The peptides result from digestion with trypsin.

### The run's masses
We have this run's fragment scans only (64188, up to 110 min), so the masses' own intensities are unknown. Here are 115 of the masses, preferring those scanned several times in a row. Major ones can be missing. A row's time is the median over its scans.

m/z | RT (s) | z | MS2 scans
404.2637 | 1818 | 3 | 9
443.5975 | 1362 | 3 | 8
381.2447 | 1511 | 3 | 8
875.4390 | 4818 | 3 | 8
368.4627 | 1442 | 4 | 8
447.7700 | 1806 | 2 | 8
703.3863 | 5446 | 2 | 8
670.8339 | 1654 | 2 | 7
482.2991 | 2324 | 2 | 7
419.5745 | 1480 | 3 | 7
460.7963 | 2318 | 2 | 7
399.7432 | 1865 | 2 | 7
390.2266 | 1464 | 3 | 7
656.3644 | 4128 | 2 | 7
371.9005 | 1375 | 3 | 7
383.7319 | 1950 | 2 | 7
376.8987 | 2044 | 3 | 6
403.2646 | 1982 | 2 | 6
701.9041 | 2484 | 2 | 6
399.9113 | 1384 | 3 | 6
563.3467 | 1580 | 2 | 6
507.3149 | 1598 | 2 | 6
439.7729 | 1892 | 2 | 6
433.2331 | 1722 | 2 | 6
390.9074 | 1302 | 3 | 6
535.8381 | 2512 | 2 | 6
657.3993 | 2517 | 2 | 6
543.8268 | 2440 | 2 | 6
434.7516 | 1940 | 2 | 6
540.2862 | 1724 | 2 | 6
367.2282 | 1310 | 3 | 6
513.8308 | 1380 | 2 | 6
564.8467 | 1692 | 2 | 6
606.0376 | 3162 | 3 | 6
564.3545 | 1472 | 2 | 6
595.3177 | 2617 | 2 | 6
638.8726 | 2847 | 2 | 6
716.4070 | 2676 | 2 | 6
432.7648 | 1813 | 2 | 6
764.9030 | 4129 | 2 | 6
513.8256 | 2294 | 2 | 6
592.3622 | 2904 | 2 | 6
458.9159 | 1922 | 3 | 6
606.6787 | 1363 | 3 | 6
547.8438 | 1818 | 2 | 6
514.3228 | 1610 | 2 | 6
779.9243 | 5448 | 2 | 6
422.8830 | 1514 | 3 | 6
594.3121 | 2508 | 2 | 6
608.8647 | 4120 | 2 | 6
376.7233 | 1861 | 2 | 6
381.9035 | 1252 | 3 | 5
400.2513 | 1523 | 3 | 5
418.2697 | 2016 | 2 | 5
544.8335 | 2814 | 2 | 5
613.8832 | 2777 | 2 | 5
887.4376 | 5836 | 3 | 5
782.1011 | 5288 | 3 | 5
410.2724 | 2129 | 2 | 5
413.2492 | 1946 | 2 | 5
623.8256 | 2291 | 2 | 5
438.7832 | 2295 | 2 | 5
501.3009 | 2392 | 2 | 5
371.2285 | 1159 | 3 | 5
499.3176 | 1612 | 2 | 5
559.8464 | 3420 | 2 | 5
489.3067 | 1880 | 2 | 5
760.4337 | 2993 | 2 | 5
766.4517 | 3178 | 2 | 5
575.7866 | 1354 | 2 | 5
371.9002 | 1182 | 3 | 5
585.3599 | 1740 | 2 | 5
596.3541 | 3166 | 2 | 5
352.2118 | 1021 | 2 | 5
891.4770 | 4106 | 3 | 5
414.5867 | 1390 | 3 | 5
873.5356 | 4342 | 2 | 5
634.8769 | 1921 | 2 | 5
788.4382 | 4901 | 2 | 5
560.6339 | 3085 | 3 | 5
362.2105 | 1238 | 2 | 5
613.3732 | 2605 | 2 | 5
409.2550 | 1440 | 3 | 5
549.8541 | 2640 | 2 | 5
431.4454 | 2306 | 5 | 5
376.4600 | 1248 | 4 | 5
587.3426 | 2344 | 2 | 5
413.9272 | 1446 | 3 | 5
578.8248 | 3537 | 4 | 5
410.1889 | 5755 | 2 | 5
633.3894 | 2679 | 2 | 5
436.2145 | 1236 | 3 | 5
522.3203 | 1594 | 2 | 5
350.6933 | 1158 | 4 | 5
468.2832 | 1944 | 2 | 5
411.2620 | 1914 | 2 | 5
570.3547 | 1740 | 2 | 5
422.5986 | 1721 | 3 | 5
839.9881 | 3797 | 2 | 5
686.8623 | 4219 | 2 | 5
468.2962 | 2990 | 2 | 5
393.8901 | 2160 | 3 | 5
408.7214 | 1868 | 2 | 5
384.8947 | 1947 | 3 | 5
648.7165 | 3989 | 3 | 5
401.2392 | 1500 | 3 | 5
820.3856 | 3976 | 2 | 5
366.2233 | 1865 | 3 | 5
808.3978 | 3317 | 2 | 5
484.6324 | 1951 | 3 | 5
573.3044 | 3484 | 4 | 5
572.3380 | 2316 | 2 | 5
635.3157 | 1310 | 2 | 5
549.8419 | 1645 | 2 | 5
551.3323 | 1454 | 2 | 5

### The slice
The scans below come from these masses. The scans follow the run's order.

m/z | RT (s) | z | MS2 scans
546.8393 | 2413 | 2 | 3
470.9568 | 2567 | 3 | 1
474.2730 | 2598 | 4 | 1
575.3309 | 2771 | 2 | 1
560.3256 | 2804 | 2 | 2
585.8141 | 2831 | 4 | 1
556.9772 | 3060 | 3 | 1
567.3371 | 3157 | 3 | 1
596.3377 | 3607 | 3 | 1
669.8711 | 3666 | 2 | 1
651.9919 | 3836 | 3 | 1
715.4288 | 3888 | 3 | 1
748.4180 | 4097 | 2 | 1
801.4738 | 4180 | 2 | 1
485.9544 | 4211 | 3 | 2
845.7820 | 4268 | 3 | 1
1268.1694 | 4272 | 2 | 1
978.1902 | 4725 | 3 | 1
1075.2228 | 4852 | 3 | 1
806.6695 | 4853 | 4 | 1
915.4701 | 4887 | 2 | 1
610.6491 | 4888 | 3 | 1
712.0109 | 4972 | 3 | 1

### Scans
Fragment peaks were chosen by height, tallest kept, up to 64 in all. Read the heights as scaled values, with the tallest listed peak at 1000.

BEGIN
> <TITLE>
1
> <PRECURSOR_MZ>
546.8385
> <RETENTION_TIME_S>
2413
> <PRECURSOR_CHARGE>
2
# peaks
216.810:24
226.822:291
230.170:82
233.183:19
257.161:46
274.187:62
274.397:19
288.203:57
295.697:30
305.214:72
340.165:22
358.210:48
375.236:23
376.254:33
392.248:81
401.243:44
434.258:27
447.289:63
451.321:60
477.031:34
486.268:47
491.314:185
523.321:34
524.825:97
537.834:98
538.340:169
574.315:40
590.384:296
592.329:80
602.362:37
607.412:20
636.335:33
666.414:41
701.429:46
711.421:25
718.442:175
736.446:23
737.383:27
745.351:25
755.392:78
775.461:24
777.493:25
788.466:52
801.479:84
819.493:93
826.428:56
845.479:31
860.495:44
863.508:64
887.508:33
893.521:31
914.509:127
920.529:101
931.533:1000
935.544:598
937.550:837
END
Peak identities:
590.384 b3
491.314 b2
718.442 b4
537.834 p-H2O^2
819.493 b5
801.479 b5-H2O
392.248 b1
305.214 tag ion
274.187 y2
358.210 y3-NH3
486.268 y4-NH3
701.429 y6
257.161 y2-NH3
602.362 y5
375.236 y3
ID: (+304.21)-SVVQTVR
Probability: 0.98
Could also be: nothing close

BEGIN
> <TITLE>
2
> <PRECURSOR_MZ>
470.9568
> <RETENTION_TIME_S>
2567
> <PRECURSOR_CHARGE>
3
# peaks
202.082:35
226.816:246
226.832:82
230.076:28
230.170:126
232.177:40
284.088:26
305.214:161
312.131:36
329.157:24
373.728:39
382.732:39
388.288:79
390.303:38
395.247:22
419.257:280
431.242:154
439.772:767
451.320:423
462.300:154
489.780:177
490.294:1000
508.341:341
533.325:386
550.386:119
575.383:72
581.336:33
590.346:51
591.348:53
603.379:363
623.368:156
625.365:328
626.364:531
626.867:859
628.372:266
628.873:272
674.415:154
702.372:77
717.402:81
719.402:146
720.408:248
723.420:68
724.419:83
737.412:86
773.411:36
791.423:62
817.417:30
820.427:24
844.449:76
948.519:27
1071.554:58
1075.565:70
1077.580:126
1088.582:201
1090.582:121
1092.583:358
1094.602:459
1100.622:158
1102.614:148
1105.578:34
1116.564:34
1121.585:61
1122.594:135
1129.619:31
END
Peak identities:
439.772 y5^2
451.320 y1
533.325 b2
305.214 tag ion
431.242 b5^2
550.386 y2
844.449 b5-NH3
590.346 b3
373.728 b4^2
390.303 a1
ID: (+304.21)-IDGRDVK(+304.21)
Probability: 0.70
Could also be: nothing close

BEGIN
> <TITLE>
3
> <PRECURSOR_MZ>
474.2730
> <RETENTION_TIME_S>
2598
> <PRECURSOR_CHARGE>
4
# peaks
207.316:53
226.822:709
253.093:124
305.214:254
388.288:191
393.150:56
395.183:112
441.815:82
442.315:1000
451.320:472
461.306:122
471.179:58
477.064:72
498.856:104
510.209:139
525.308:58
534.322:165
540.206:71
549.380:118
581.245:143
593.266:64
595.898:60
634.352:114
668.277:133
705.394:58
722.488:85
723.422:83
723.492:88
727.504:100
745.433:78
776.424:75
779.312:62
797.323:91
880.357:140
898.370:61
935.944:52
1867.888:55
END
Peak identities:
442.315 y2^2
451.320 y1
305.214 tag ion
581.245 b5
880.357 b8-H2O
510.209 b4
668.277 b6
253.093 internal HD
549.380 y4^2
395.183 b3
498.856 y3^2
797.323 b7
779.312 b7-H2O
898.370 b8
ID: AWHDASETIK(+304.21)K(+304.21)
Probability: 0.99
Could also be: nothing close

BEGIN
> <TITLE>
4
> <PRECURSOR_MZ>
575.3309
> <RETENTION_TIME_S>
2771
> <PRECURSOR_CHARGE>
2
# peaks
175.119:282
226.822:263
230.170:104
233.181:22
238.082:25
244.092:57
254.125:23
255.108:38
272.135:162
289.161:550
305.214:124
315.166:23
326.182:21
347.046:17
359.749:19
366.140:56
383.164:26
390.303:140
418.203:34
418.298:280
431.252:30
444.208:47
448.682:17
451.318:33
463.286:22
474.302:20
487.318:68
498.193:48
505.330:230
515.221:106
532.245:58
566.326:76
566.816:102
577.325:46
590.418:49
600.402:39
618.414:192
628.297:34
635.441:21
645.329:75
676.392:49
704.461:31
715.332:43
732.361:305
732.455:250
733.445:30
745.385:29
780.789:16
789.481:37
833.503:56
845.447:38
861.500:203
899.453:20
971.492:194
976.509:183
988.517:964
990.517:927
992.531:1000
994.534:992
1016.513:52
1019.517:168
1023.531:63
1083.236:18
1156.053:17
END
Peak identities:
289.161 y2
732.361 y6
175.119 y1
418.298 b1
732.455 b4
505.330 b2
861.500 b5
618.414 b3
272.135 y2-NH3
390.303 a1
305.214 tag ion
515.221 y4-NH3
566.816 p-NH3^2
566.326 p-H2O^2
645.329 y5
487.318 b2-H2O
532.245 y4
833.503 a5
590.418 a3
444.208 internal SLNE
715.332 y6-NH3
600.402 b3-H2O
418.203 y3
704.461 a4
315.166 internal SLN
ID: (+304.21)-ISLNENR
Probability: 0.99
Could also be: nothing close

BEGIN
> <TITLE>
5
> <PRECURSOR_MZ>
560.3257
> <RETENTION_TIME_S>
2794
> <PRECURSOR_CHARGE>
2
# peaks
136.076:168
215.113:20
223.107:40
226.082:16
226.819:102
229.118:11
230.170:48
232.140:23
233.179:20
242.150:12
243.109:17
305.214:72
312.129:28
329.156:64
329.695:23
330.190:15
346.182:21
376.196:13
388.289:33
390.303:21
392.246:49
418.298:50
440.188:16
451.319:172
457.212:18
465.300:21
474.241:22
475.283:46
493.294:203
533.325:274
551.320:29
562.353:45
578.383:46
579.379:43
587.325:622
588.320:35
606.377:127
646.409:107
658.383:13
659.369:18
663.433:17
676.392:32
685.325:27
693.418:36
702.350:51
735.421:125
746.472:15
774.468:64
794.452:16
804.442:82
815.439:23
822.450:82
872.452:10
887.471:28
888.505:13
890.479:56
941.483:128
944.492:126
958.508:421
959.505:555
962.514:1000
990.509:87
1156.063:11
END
Peak identities:
587.325 y5
533.325 b2
646.409 b3
305.214 tag ion
329.156 y3-NH3
774.468 b4
702.350 y6
418.298 b1
551.320 p-H2O^2
685.325 y6-NH3
232.140 y2
474.241 y4
346.182 y3
390.303 a1
215.113 y2-NH3
457.212 y4-NH3
746.472 a4
888.505 b5
ID: (+304.21)-LDLQNGR
Probability: 0.99
Could also be: nothing close

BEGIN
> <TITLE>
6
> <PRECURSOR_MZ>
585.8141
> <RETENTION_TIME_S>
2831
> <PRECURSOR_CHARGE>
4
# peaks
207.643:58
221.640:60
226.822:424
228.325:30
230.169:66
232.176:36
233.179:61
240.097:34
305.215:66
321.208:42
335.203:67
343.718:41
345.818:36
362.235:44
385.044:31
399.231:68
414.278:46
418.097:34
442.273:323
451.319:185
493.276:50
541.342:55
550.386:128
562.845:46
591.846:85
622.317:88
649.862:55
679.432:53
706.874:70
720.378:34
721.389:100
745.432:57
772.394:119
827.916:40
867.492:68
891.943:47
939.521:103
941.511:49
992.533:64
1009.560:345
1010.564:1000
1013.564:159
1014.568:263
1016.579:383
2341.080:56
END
Peak identities:
442.273 b1
772.394 y10^2
591.846 y7^2
706.874 y9^2
399.231 b4^2
335.203 b3^2
305.215 tag ion
221.640 b1^2
541.342 b2
891.943 y12-NH3^2
414.278 a1
827.916 y11-NH3^2
ID: (+304.21)-HVQQMDDFNK(+304.21)NTVR
Probability: 0.90
Could also be: nothing close

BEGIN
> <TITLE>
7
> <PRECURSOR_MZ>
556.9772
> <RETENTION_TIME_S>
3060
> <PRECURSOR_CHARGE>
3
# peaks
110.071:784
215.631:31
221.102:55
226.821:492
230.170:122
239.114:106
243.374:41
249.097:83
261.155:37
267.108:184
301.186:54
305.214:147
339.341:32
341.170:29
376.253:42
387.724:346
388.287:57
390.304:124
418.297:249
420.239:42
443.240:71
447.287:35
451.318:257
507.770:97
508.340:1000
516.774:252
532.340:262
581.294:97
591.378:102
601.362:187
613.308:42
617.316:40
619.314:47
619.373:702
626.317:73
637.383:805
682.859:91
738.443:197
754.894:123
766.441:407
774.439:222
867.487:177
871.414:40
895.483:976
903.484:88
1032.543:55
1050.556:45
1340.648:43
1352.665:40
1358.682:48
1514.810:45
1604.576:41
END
Peak identities:
508.340 y2
895.483 b5
637.383 y3
110.071 immonium H
619.373 b3
766.441 b4
387.724 y4^2
532.340 b2
451.318 y1
516.774 b6^2
418.297 b1
774.439 y4
738.443 a4
601.362 b3-H2O
267.108 internal EH
867.487 a5
305.214 tag ion
390.304 a1
239.114 internal EH-CO
591.378 a3
581.294 b7^2
507.770 b6-H2O^2
903.484 y5
249.097 internal EH-H2O
626.317 y8^2
443.240 y5-H2O^2
1032.543 b6
1050.556 y6
617.316 y8-H2O^2
ID: (+304.21)-INSFEHEGK(+304.21)
Probability: 0.99
Could also be: nothing close

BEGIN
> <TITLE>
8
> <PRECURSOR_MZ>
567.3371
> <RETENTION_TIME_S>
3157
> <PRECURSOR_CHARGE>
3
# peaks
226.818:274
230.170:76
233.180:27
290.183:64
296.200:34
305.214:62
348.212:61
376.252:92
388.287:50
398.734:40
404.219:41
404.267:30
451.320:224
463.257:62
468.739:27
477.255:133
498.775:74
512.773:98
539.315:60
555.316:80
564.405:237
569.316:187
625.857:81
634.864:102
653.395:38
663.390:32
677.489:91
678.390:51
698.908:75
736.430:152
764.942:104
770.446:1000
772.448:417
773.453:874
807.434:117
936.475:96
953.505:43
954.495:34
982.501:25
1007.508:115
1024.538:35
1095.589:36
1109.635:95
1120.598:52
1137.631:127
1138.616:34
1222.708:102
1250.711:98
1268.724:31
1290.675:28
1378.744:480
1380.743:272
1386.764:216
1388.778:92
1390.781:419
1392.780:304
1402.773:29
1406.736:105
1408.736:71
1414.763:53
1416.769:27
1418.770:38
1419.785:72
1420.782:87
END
Peak identities: none
ID: not identified

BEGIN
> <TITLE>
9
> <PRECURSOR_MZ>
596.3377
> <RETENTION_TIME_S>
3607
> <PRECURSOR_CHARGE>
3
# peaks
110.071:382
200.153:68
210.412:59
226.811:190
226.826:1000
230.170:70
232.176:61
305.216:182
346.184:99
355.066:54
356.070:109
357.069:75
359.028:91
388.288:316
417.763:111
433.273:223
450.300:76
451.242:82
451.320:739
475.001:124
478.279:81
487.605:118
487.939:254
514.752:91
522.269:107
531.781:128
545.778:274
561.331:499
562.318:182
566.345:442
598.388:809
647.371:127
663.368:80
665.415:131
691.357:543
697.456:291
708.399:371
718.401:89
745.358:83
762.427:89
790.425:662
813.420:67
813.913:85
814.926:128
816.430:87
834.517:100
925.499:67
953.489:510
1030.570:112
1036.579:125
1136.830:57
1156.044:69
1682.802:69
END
Peak identities:
598.388 y2
451.320 y1
790.425 b4
691.357 b3
953.489 b5
110.071 immonium H
697.456 y3
545.778 b6^2
433.273 b1
305.216 tag ion
562.318 b2
417.763 y4^2
834.517 y4
762.427 a4
663.368 a3
925.499 a5
ID: (+304.21)-QEEVYHVFK(+304.21)
Probability: 0.99
Could also be: nothing close

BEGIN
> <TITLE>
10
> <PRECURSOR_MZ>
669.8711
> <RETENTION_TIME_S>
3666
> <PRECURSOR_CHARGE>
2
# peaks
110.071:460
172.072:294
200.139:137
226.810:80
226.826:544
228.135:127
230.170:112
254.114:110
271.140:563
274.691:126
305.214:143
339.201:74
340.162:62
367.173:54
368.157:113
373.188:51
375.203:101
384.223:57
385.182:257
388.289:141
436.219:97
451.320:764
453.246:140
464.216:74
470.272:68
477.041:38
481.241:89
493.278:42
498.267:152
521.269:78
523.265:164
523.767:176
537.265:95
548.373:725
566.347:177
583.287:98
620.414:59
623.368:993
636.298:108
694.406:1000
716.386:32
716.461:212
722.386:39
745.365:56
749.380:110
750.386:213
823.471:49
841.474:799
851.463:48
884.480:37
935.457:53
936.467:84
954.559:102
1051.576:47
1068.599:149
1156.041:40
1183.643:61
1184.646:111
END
Peak identities:
694.406 y4
623.368 y3
841.474 y5
451.320 y1
271.140 b3
172.072 b2
385.182 b4
566.347 y2
498.267 b5
1068.599 y7
305.214 tag ion
200.139 internal NL-CO
228.135 internal NL
368.157 b4-NH3
254.114 b3-NH3
954.559 y6
375.203 internal NLF
481.241 b5-NH3
470.272 a5
384.223 internal GVNL
367.173 b4-H2O
823.471 y5-H2O
1051.576 y7-NH3
ID: NGVNLFAGDK(+304.21)
Probability: 0.99
Could also be: nothing close

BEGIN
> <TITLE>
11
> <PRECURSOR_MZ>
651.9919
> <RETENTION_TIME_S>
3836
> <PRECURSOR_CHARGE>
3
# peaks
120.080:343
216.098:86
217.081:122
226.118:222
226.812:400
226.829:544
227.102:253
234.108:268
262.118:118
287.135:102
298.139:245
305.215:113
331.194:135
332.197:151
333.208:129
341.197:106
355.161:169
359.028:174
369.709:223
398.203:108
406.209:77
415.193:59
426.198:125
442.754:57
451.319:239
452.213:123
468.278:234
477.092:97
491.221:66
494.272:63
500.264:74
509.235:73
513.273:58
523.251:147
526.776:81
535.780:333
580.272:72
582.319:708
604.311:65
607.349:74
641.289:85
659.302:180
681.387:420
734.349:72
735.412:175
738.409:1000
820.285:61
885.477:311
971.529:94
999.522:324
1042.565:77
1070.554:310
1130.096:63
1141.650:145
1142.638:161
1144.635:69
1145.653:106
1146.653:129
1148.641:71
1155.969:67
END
Peak identities:
738.409 b4
582.319 b2
681.387 b3
120.080 immonium F
999.522 b6
885.477 b5
1070.554 b7
234.108 y2
227.102 internal PE
298.139 internal APE
468.278 b1
226.118 internal APG
659.302 y7
355.161 internal GAPE
523.251 internal PGAPEA
426.198 internal PEAGA
452.213 internal PGAPE
217.081 y2-NH3
262.118 internal FN
305.215 tag ion
287.135 y3-H2O
971.529 a6
216.098 y2-H2O
641.289 y7-H2O
1042.565 a7
415.193 y5-H2O
ID: (+304.21)-YNVGFNAPGAPEAGATN
Probability: 0.99
Could also be: nothing close

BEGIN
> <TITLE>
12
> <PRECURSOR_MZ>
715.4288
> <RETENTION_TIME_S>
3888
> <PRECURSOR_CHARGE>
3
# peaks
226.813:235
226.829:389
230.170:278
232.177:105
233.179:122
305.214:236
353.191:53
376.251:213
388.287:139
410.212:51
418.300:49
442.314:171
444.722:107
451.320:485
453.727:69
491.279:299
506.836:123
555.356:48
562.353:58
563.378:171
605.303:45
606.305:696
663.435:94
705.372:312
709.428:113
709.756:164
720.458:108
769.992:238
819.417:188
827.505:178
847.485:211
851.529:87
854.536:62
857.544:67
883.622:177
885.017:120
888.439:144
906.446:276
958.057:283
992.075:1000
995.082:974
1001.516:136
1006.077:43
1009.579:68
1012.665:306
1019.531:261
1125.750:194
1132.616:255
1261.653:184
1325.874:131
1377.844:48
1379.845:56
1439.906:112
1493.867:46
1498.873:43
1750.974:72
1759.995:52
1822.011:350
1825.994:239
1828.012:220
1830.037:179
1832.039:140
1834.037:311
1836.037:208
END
Peak identities:
606.305 b3
451.320 y1
705.372 b4
1012.665 y3
491.279 b2
906.446 b6
1019.531 b7
1132.616 b8
769.992 y8^2
305.214 tag ion
376.251 b1
847.485 b10^2
1125.750 y4
819.417 b5
1261.653 b9
827.505 y9^2
883.622 y2
563.378 y4^2
442.314 y2^2
709.756 p-NH3^3
888.439 b6-H2O
1001.516 b7-H2O
1325.874 y6
506.836 y3^2
885.017 y10^2
709.428 p-H2O^3
1439.906 y7
720.458 y7^2
663.435 y6^2
562.353 internal EK(+304.21)
ID: (+304.21)-ADDVNSLIEK(+304.21)K(+304.21)
Probability: 0.99
Could also be: nothing close

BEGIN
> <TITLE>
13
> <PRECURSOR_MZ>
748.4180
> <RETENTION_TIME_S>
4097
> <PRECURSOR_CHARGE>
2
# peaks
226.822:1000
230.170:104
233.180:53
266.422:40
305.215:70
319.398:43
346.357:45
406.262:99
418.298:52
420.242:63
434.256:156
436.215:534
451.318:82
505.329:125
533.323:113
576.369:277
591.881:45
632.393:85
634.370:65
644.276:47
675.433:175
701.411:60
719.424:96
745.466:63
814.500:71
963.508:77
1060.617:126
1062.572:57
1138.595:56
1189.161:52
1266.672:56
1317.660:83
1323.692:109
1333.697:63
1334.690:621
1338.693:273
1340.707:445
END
Peak identities:
436.215 y4
434.256 b1
1060.617 b7
505.329 a2
533.323 b2
406.262 a1
719.424 b4
632.393 b3
963.508 y9
814.500 b5-H2O
305.215 tag ion
701.411 b4-H2O
1062.572 y10
ID: (+304.21)-EVVSILDSSSR
Probability: 0.99
Could also be: nothing close

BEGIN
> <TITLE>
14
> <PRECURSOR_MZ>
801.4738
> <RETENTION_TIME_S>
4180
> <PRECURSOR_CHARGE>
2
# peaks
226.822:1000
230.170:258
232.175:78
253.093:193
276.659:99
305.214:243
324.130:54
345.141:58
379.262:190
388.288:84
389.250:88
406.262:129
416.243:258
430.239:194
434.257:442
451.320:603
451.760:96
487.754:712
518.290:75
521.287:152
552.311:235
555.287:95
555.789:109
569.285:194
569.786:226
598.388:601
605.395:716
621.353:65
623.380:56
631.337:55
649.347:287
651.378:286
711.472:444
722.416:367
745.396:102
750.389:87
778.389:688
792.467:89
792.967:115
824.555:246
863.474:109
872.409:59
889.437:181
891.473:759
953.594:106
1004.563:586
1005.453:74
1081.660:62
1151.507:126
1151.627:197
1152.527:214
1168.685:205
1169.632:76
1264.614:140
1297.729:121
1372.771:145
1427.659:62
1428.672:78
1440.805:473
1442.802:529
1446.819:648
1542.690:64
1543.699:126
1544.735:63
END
Peak identities:
891.473 b5
778.389 b4
451.320 y1
598.388 y2
1004.563 b6
711.472 y3
434.257 b1
649.347 b3
824.555 y4
305.214 tag ion
1168.685 y7
1151.627 b7
521.287 b2
406.262 a1
792.967 p-NH3^2
863.474 a5
953.594 y5
792.467 p-H2O^2
621.353 a3
1081.660 y6
345.141 internal SQE
631.337 b3-H2O
ID: (+304.21)-ESQELLFK(+304.21)
Probability: 0.99
Could also be: nothing close

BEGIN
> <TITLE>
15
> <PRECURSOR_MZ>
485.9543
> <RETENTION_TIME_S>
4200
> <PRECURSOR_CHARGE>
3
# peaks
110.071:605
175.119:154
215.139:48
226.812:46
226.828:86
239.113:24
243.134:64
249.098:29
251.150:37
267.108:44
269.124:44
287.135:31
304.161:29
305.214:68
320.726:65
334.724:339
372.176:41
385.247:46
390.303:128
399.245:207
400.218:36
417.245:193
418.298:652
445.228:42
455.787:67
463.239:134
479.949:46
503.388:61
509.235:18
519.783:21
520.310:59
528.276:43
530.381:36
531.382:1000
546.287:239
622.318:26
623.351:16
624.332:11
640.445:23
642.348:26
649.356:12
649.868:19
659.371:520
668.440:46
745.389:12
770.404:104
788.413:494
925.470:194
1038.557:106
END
Peak identities:
531.382 b2
418.298 b1
110.071 immonium H
659.371 y5
788.413 y6
334.724 b3^2
546.287 y4
399.245 b4^2
925.470 y7
417.245 y3
175.119 y1
463.239 y7^2
390.303 a1
1038.557 y8
770.404 y6-H2O
305.214 tag ion
455.787 b5^2
243.134 internal EL
503.388 a2
520.310 b6^2
215.139 internal EL-CO
668.440 b3
479.949 p-H2O^3
267.108 internal HE
528.276 y4-H2O
372.176 internal ELE
251.150 internal LH
400.218 y3-NH3
287.135 y2-NH3
304.161 y2
249.098 internal HE-H2O
642.348 y5-NH3
239.113 internal HE-CO
640.445 a3
519.783 y8^2
509.235 internal HELE
ID: (+304.21)-ILHELELER
Probability: 0.99
Could also be: nothing close

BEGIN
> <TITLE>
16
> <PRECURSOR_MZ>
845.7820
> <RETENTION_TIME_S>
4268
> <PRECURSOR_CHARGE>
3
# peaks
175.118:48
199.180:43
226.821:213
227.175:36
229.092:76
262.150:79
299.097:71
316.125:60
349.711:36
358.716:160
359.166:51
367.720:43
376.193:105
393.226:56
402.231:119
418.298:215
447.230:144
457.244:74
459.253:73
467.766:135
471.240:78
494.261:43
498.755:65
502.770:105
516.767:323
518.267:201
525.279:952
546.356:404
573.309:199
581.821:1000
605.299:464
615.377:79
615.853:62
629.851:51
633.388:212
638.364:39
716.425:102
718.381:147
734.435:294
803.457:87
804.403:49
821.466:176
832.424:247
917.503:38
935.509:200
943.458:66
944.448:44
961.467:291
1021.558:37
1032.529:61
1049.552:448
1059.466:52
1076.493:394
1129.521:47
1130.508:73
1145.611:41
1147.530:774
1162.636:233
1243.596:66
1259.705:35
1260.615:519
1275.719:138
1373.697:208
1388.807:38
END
Peak identities:
1147.530 y11
1260.615 y12
605.299 y6
1049.552 b7
546.356 b2
1076.493 y10
734.435 b4
961.467 y9
832.424 y8
1162.636 b8
418.298 b1
633.388 b3
1373.697 y13
518.267 y5
935.509 b6
821.466 b5
718.381 y7
447.230 y4
1275.719 b9
376.193 y3
716.425 b4-H2O
803.457 b5-H2O
615.377 b3-H2O
262.150 y2
229.092 internal NN
1130.508 y11-NH3
943.458 y9-H2O
1243.596 y12-NH3
1032.529 b7-NH3
316.125 internal SNN
1059.466 y10-NH3
359.166 y3-NH3
175.118 y1
1129.521 y11-H2O
944.448 y9-NH3
199.180 internal LL-CO
1145.611 b8-NH3
917.503 b6-H2O
1388.807 b10
1021.558 a7
227.175 internal LL
ID: (+304.21)-LQSTSNNLLIADENLSAANSR
Probability: 0.99
Could also be: nothing close

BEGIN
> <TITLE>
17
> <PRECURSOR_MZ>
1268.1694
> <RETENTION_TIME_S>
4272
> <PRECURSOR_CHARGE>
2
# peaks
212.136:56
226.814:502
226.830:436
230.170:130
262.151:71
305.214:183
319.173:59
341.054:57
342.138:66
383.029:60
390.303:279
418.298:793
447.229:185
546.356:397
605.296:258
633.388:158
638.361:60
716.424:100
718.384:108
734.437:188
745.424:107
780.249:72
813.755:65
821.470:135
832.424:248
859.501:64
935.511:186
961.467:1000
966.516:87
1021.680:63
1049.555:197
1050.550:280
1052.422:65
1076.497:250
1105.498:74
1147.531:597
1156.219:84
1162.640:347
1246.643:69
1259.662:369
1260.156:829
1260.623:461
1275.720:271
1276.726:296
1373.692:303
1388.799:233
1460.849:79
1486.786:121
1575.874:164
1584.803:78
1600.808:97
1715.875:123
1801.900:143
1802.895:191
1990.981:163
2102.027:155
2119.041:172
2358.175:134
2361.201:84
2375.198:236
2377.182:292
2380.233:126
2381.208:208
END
The same neutral mass as scan 16, in a different charge state and at about the same time. Shared peaks include that scan's y6, y7, y8, y9, y10, y11, y12 and y13.
Peak identities:
961.467 y9
1260.156 p-NH3^2+i
418.298 b1
1147.531 y11
1260.623 y12
546.356 b2
1259.662 p-NH3^2
1162.640 b8
1373.692 y13
1276.726 b9+i
390.303 a1
1275.720 b9
605.296 y6
1076.497 y10
832.424 y8
1388.799 b10
1049.555 b7
1802.895 y17+i
734.437 b4
935.511 b6
447.229 y4
305.214 tag ion
633.388 b3
1801.900 y17
821.470 b5
1486.786 y14
718.384 y7
716.424 b4-H2O
1600.808 y15
2361.201 b20
262.151 y2
ID: (+304.21)-LQSTSNNLLIADENLSAANSR
Probability: 0.99
Could also be: nothing close

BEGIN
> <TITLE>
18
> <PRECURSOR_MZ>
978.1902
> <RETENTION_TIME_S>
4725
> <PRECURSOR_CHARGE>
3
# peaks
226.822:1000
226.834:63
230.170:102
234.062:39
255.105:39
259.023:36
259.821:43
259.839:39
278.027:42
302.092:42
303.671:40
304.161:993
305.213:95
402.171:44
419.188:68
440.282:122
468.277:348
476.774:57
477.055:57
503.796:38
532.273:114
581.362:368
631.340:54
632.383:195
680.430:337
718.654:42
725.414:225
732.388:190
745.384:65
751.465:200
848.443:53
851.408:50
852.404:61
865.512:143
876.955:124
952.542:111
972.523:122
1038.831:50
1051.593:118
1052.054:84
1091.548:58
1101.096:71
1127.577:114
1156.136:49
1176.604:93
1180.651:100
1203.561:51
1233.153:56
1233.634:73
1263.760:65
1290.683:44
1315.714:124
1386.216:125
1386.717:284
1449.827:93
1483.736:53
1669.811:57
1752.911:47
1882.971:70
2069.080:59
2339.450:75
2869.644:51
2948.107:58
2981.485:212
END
Peak identities:
304.161 y2
581.362 b2
468.277 b1
680.430 b3
725.414 y10^2
751.465 b4
632.383 y8^2
732.388 y6
865.512 b5
876.955 y13^2
972.523 p-NH3^3
440.282 a1
532.273 y4
952.542 b6
1180.651 b8
305.213 tag ion
1176.604 y19^2
1449.827 y10
1101.096 b15^2
419.188 y3
1263.760 y8
1091.548 y17^2
1669.811 b13
1233.153 y20^2
631.340 y5
848.443 y12^2
1483.736 b11
1752.911 y13
ID: (+304.21)-YLVANSVEGMDADK(+304.21)VTVLDER
Probability: 0.99
Could also be: nothing close

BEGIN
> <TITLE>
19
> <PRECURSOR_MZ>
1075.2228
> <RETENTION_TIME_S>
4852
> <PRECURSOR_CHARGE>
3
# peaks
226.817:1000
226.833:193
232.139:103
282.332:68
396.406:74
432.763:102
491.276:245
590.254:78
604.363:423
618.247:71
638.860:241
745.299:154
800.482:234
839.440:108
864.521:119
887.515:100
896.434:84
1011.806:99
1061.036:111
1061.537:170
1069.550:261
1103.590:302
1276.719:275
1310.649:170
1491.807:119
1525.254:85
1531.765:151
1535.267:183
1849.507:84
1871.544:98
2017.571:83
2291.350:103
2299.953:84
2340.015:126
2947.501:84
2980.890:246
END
Peak identities:
604.363 b3
1103.590 b8
1276.719 y9
1069.550 p-NH3^3
491.276 b2
638.860 y9^2
800.482 b5
1061.537 y15^2+i
1310.649 y20^2
1491.807 y11
864.521 y5
1061.036 y15^2
839.440 y12^2
232.139 y2
432.763 y5^2
887.515 b6
ID: (+304.21)-GELPVSTDWQEWNTPISDK(+304.21)AEGR
Probability: 0.99
Could also be: nothing close

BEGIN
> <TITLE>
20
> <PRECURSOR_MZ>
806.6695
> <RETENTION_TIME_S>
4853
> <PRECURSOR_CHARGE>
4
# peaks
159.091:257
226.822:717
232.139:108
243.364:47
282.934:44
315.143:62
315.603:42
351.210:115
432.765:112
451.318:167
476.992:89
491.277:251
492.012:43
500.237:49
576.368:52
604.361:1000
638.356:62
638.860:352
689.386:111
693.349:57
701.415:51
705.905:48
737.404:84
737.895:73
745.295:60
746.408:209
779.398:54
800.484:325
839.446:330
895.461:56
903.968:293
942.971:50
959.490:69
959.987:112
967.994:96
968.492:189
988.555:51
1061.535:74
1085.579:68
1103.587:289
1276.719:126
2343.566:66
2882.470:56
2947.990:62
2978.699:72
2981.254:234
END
The same neutral mass as scan 19, at another charge and at about the same time. Shared peaks include scan 19's b3, b5, b8, y2, y5^2, y9, y9^2 and y12^2.
Peak identities:
604.361 b3
638.860 y9^2
839.446 y12^2
800.484 b5
903.968 y13^2
1103.587 b8
159.091 immonium W
491.277 b2
746.408 y11^2
968.492 y14^2+i
1276.719 y9
432.765 y5^2
959.987 y14-NH3^2+i
689.386 y10^2
232.139 y2
967.994 y14^2
737.404 y11-H2O^2
737.895 y11-NH3^2
959.490 y14-NH3^2
1085.579 b8-H2O
315.143 internal WQ
895.461 y13-NH3^2
576.368 a3
701.415 b4
988.555 b7
500.237 internal PVSTD
ID: (+304.21)-GELPVSTDWQEWNTPISDK(+304.21)AEGR
Probability: 0.99
Could also be: nothing close

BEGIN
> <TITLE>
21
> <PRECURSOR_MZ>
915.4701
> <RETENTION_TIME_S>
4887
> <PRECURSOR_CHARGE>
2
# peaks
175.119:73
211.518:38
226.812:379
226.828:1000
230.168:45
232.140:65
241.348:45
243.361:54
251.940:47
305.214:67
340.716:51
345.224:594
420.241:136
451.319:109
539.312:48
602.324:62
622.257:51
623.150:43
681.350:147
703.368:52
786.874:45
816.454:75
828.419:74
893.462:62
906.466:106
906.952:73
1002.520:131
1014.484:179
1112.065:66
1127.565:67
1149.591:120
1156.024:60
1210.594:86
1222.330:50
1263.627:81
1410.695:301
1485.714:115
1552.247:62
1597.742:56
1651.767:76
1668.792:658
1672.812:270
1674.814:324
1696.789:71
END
Peak identities:
345.224 y3
1410.695 y13
1014.484 b6
681.350 b3
420.241 b1
1002.520 y10
1149.591 y11
1485.714 b11
906.466 p-H2O^2
1210.594 b8-H2O
1263.627 y12
816.454 y8
828.419 b4
175.119 y1
906.952 p-NH3^2
1127.565 b7
305.214 tag ion
232.140 y2
602.324 y6
703.368 y7
539.312 a2
ID: (+304.21)-DFNFGEITAADIGR
Probability: 0.99
Could also be: nothing close

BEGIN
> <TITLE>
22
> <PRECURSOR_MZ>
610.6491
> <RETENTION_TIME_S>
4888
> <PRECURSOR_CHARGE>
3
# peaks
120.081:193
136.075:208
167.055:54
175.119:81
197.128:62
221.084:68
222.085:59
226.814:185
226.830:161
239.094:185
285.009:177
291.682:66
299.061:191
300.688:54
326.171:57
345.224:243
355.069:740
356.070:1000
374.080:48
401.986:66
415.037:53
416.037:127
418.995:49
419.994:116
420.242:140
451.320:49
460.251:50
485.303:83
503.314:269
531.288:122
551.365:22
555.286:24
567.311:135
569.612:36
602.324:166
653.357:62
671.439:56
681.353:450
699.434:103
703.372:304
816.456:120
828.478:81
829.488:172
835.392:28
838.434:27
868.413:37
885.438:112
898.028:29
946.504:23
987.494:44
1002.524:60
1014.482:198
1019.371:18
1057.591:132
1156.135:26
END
The same neutral mass as scan 21, at another charge and at about the same time. Shared peaks include that scan's b3, b6, y1, y3, y6, y7, y8 and y10.
Peak identities:
681.353 b3
703.372 y7
345.224 y3
1014.482 b6
120.081 immonium F
602.324 y6
420.242 b1
567.311 b2
531.288 y5
816.456 y8
885.438 b5
175.119 y1
653.357 a3
1002.524 y10
460.251 y4
868.413 b5-NH3
ID: (+304.21)-DFNFGEITAADIGR
Probability: 0.99
Could also be: nothing close

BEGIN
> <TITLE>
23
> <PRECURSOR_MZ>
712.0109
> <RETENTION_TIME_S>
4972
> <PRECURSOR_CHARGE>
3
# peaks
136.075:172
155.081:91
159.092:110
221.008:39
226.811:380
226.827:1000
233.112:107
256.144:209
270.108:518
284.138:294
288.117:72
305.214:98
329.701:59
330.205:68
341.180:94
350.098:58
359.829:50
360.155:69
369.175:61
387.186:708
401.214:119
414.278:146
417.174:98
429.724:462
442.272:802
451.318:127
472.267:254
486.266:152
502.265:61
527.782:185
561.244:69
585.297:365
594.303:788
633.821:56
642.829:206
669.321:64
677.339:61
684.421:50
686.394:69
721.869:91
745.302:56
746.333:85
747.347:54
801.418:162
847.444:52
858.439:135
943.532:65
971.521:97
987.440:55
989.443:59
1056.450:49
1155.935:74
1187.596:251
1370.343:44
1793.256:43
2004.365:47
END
Peak identities:
442.272 b1
594.303 b8^2
387.186 y4
270.108 internal PGD
429.724 b5^2
585.297 b8-H2O^2
284.138 internal PW
1187.596 b8
256.144 internal PW-CO
642.829 b9^2
527.782 b7-H2O^2
136.075 immonium Y
801.418 b4
486.266 b6^2
414.278 a1
858.439 b5
401.214 b4^2
159.092 immonium W
233.112 y2
305.214 tag ion
417.174 internal PFDG
971.521 b6
155.081 internal PG
561.244 internal PWYN
686.394 b3
360.155 internal PFD
943.532 a6
369.175 y4-H2O
633.821 b9-H2O^2
ID: (+304.21)-HPFDGITDPWYNPGDV
Probability: 0.99
Could also be: nothing close

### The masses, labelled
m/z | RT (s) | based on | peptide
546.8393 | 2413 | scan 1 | (+304.21)-SVVQTVR
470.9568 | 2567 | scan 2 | (+304.21)-IDGRDVK(+304.21) (uncertain)
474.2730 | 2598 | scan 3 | AWHDASETIK(+304.21)K(+304.21)
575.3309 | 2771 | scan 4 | (+304.21)-ISLNENR
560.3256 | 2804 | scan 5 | (+304.21)-LDLQNGR
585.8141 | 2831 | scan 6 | (+304.21)-HVQQMDDFNK(+304.21)NTVR
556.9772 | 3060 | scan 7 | (+304.21)-INSFEHEGK(+304.21)
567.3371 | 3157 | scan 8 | no label
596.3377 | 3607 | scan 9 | (+304.21)-QEEVYHVFK(+304.21)
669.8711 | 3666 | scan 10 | NGVNLFAGDK(+304.21)
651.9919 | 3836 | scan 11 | (+304.21)-YNVGFNAPGAPEAGATN
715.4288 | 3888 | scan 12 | (+304.21)-ADDVNSLIEK(+304.21)K(+304.21)
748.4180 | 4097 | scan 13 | (+304.21)-EVVSILDSSSR
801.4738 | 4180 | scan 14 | (+304.21)-ESQELLFK(+304.21)
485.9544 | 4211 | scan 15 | (+304.21)-ILHELELER
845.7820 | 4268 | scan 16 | (+304.21)-LQSTSNNLLIADENLSAANSR
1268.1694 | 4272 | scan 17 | (+304.21)-LQSTSNNLLIADENLSAANSR
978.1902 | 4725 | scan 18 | (+304.21)-YLVANSVEGMDADK(+304.21)VTVLDER
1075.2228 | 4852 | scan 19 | (+304.21)-GELPVSTDWQEWNTPISDK(+304.21)AEGR
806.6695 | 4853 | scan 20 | (+304.21)-GELPVSTDWQEWNTPISDK(+304.21)AEGR
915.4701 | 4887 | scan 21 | (+304.21)-DFNFGEITAADIGR
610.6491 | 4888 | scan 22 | (+304.21)-DFNFGEITAADIGR
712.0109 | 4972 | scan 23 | (+304.21)-HPFDGITDPWYNPGDV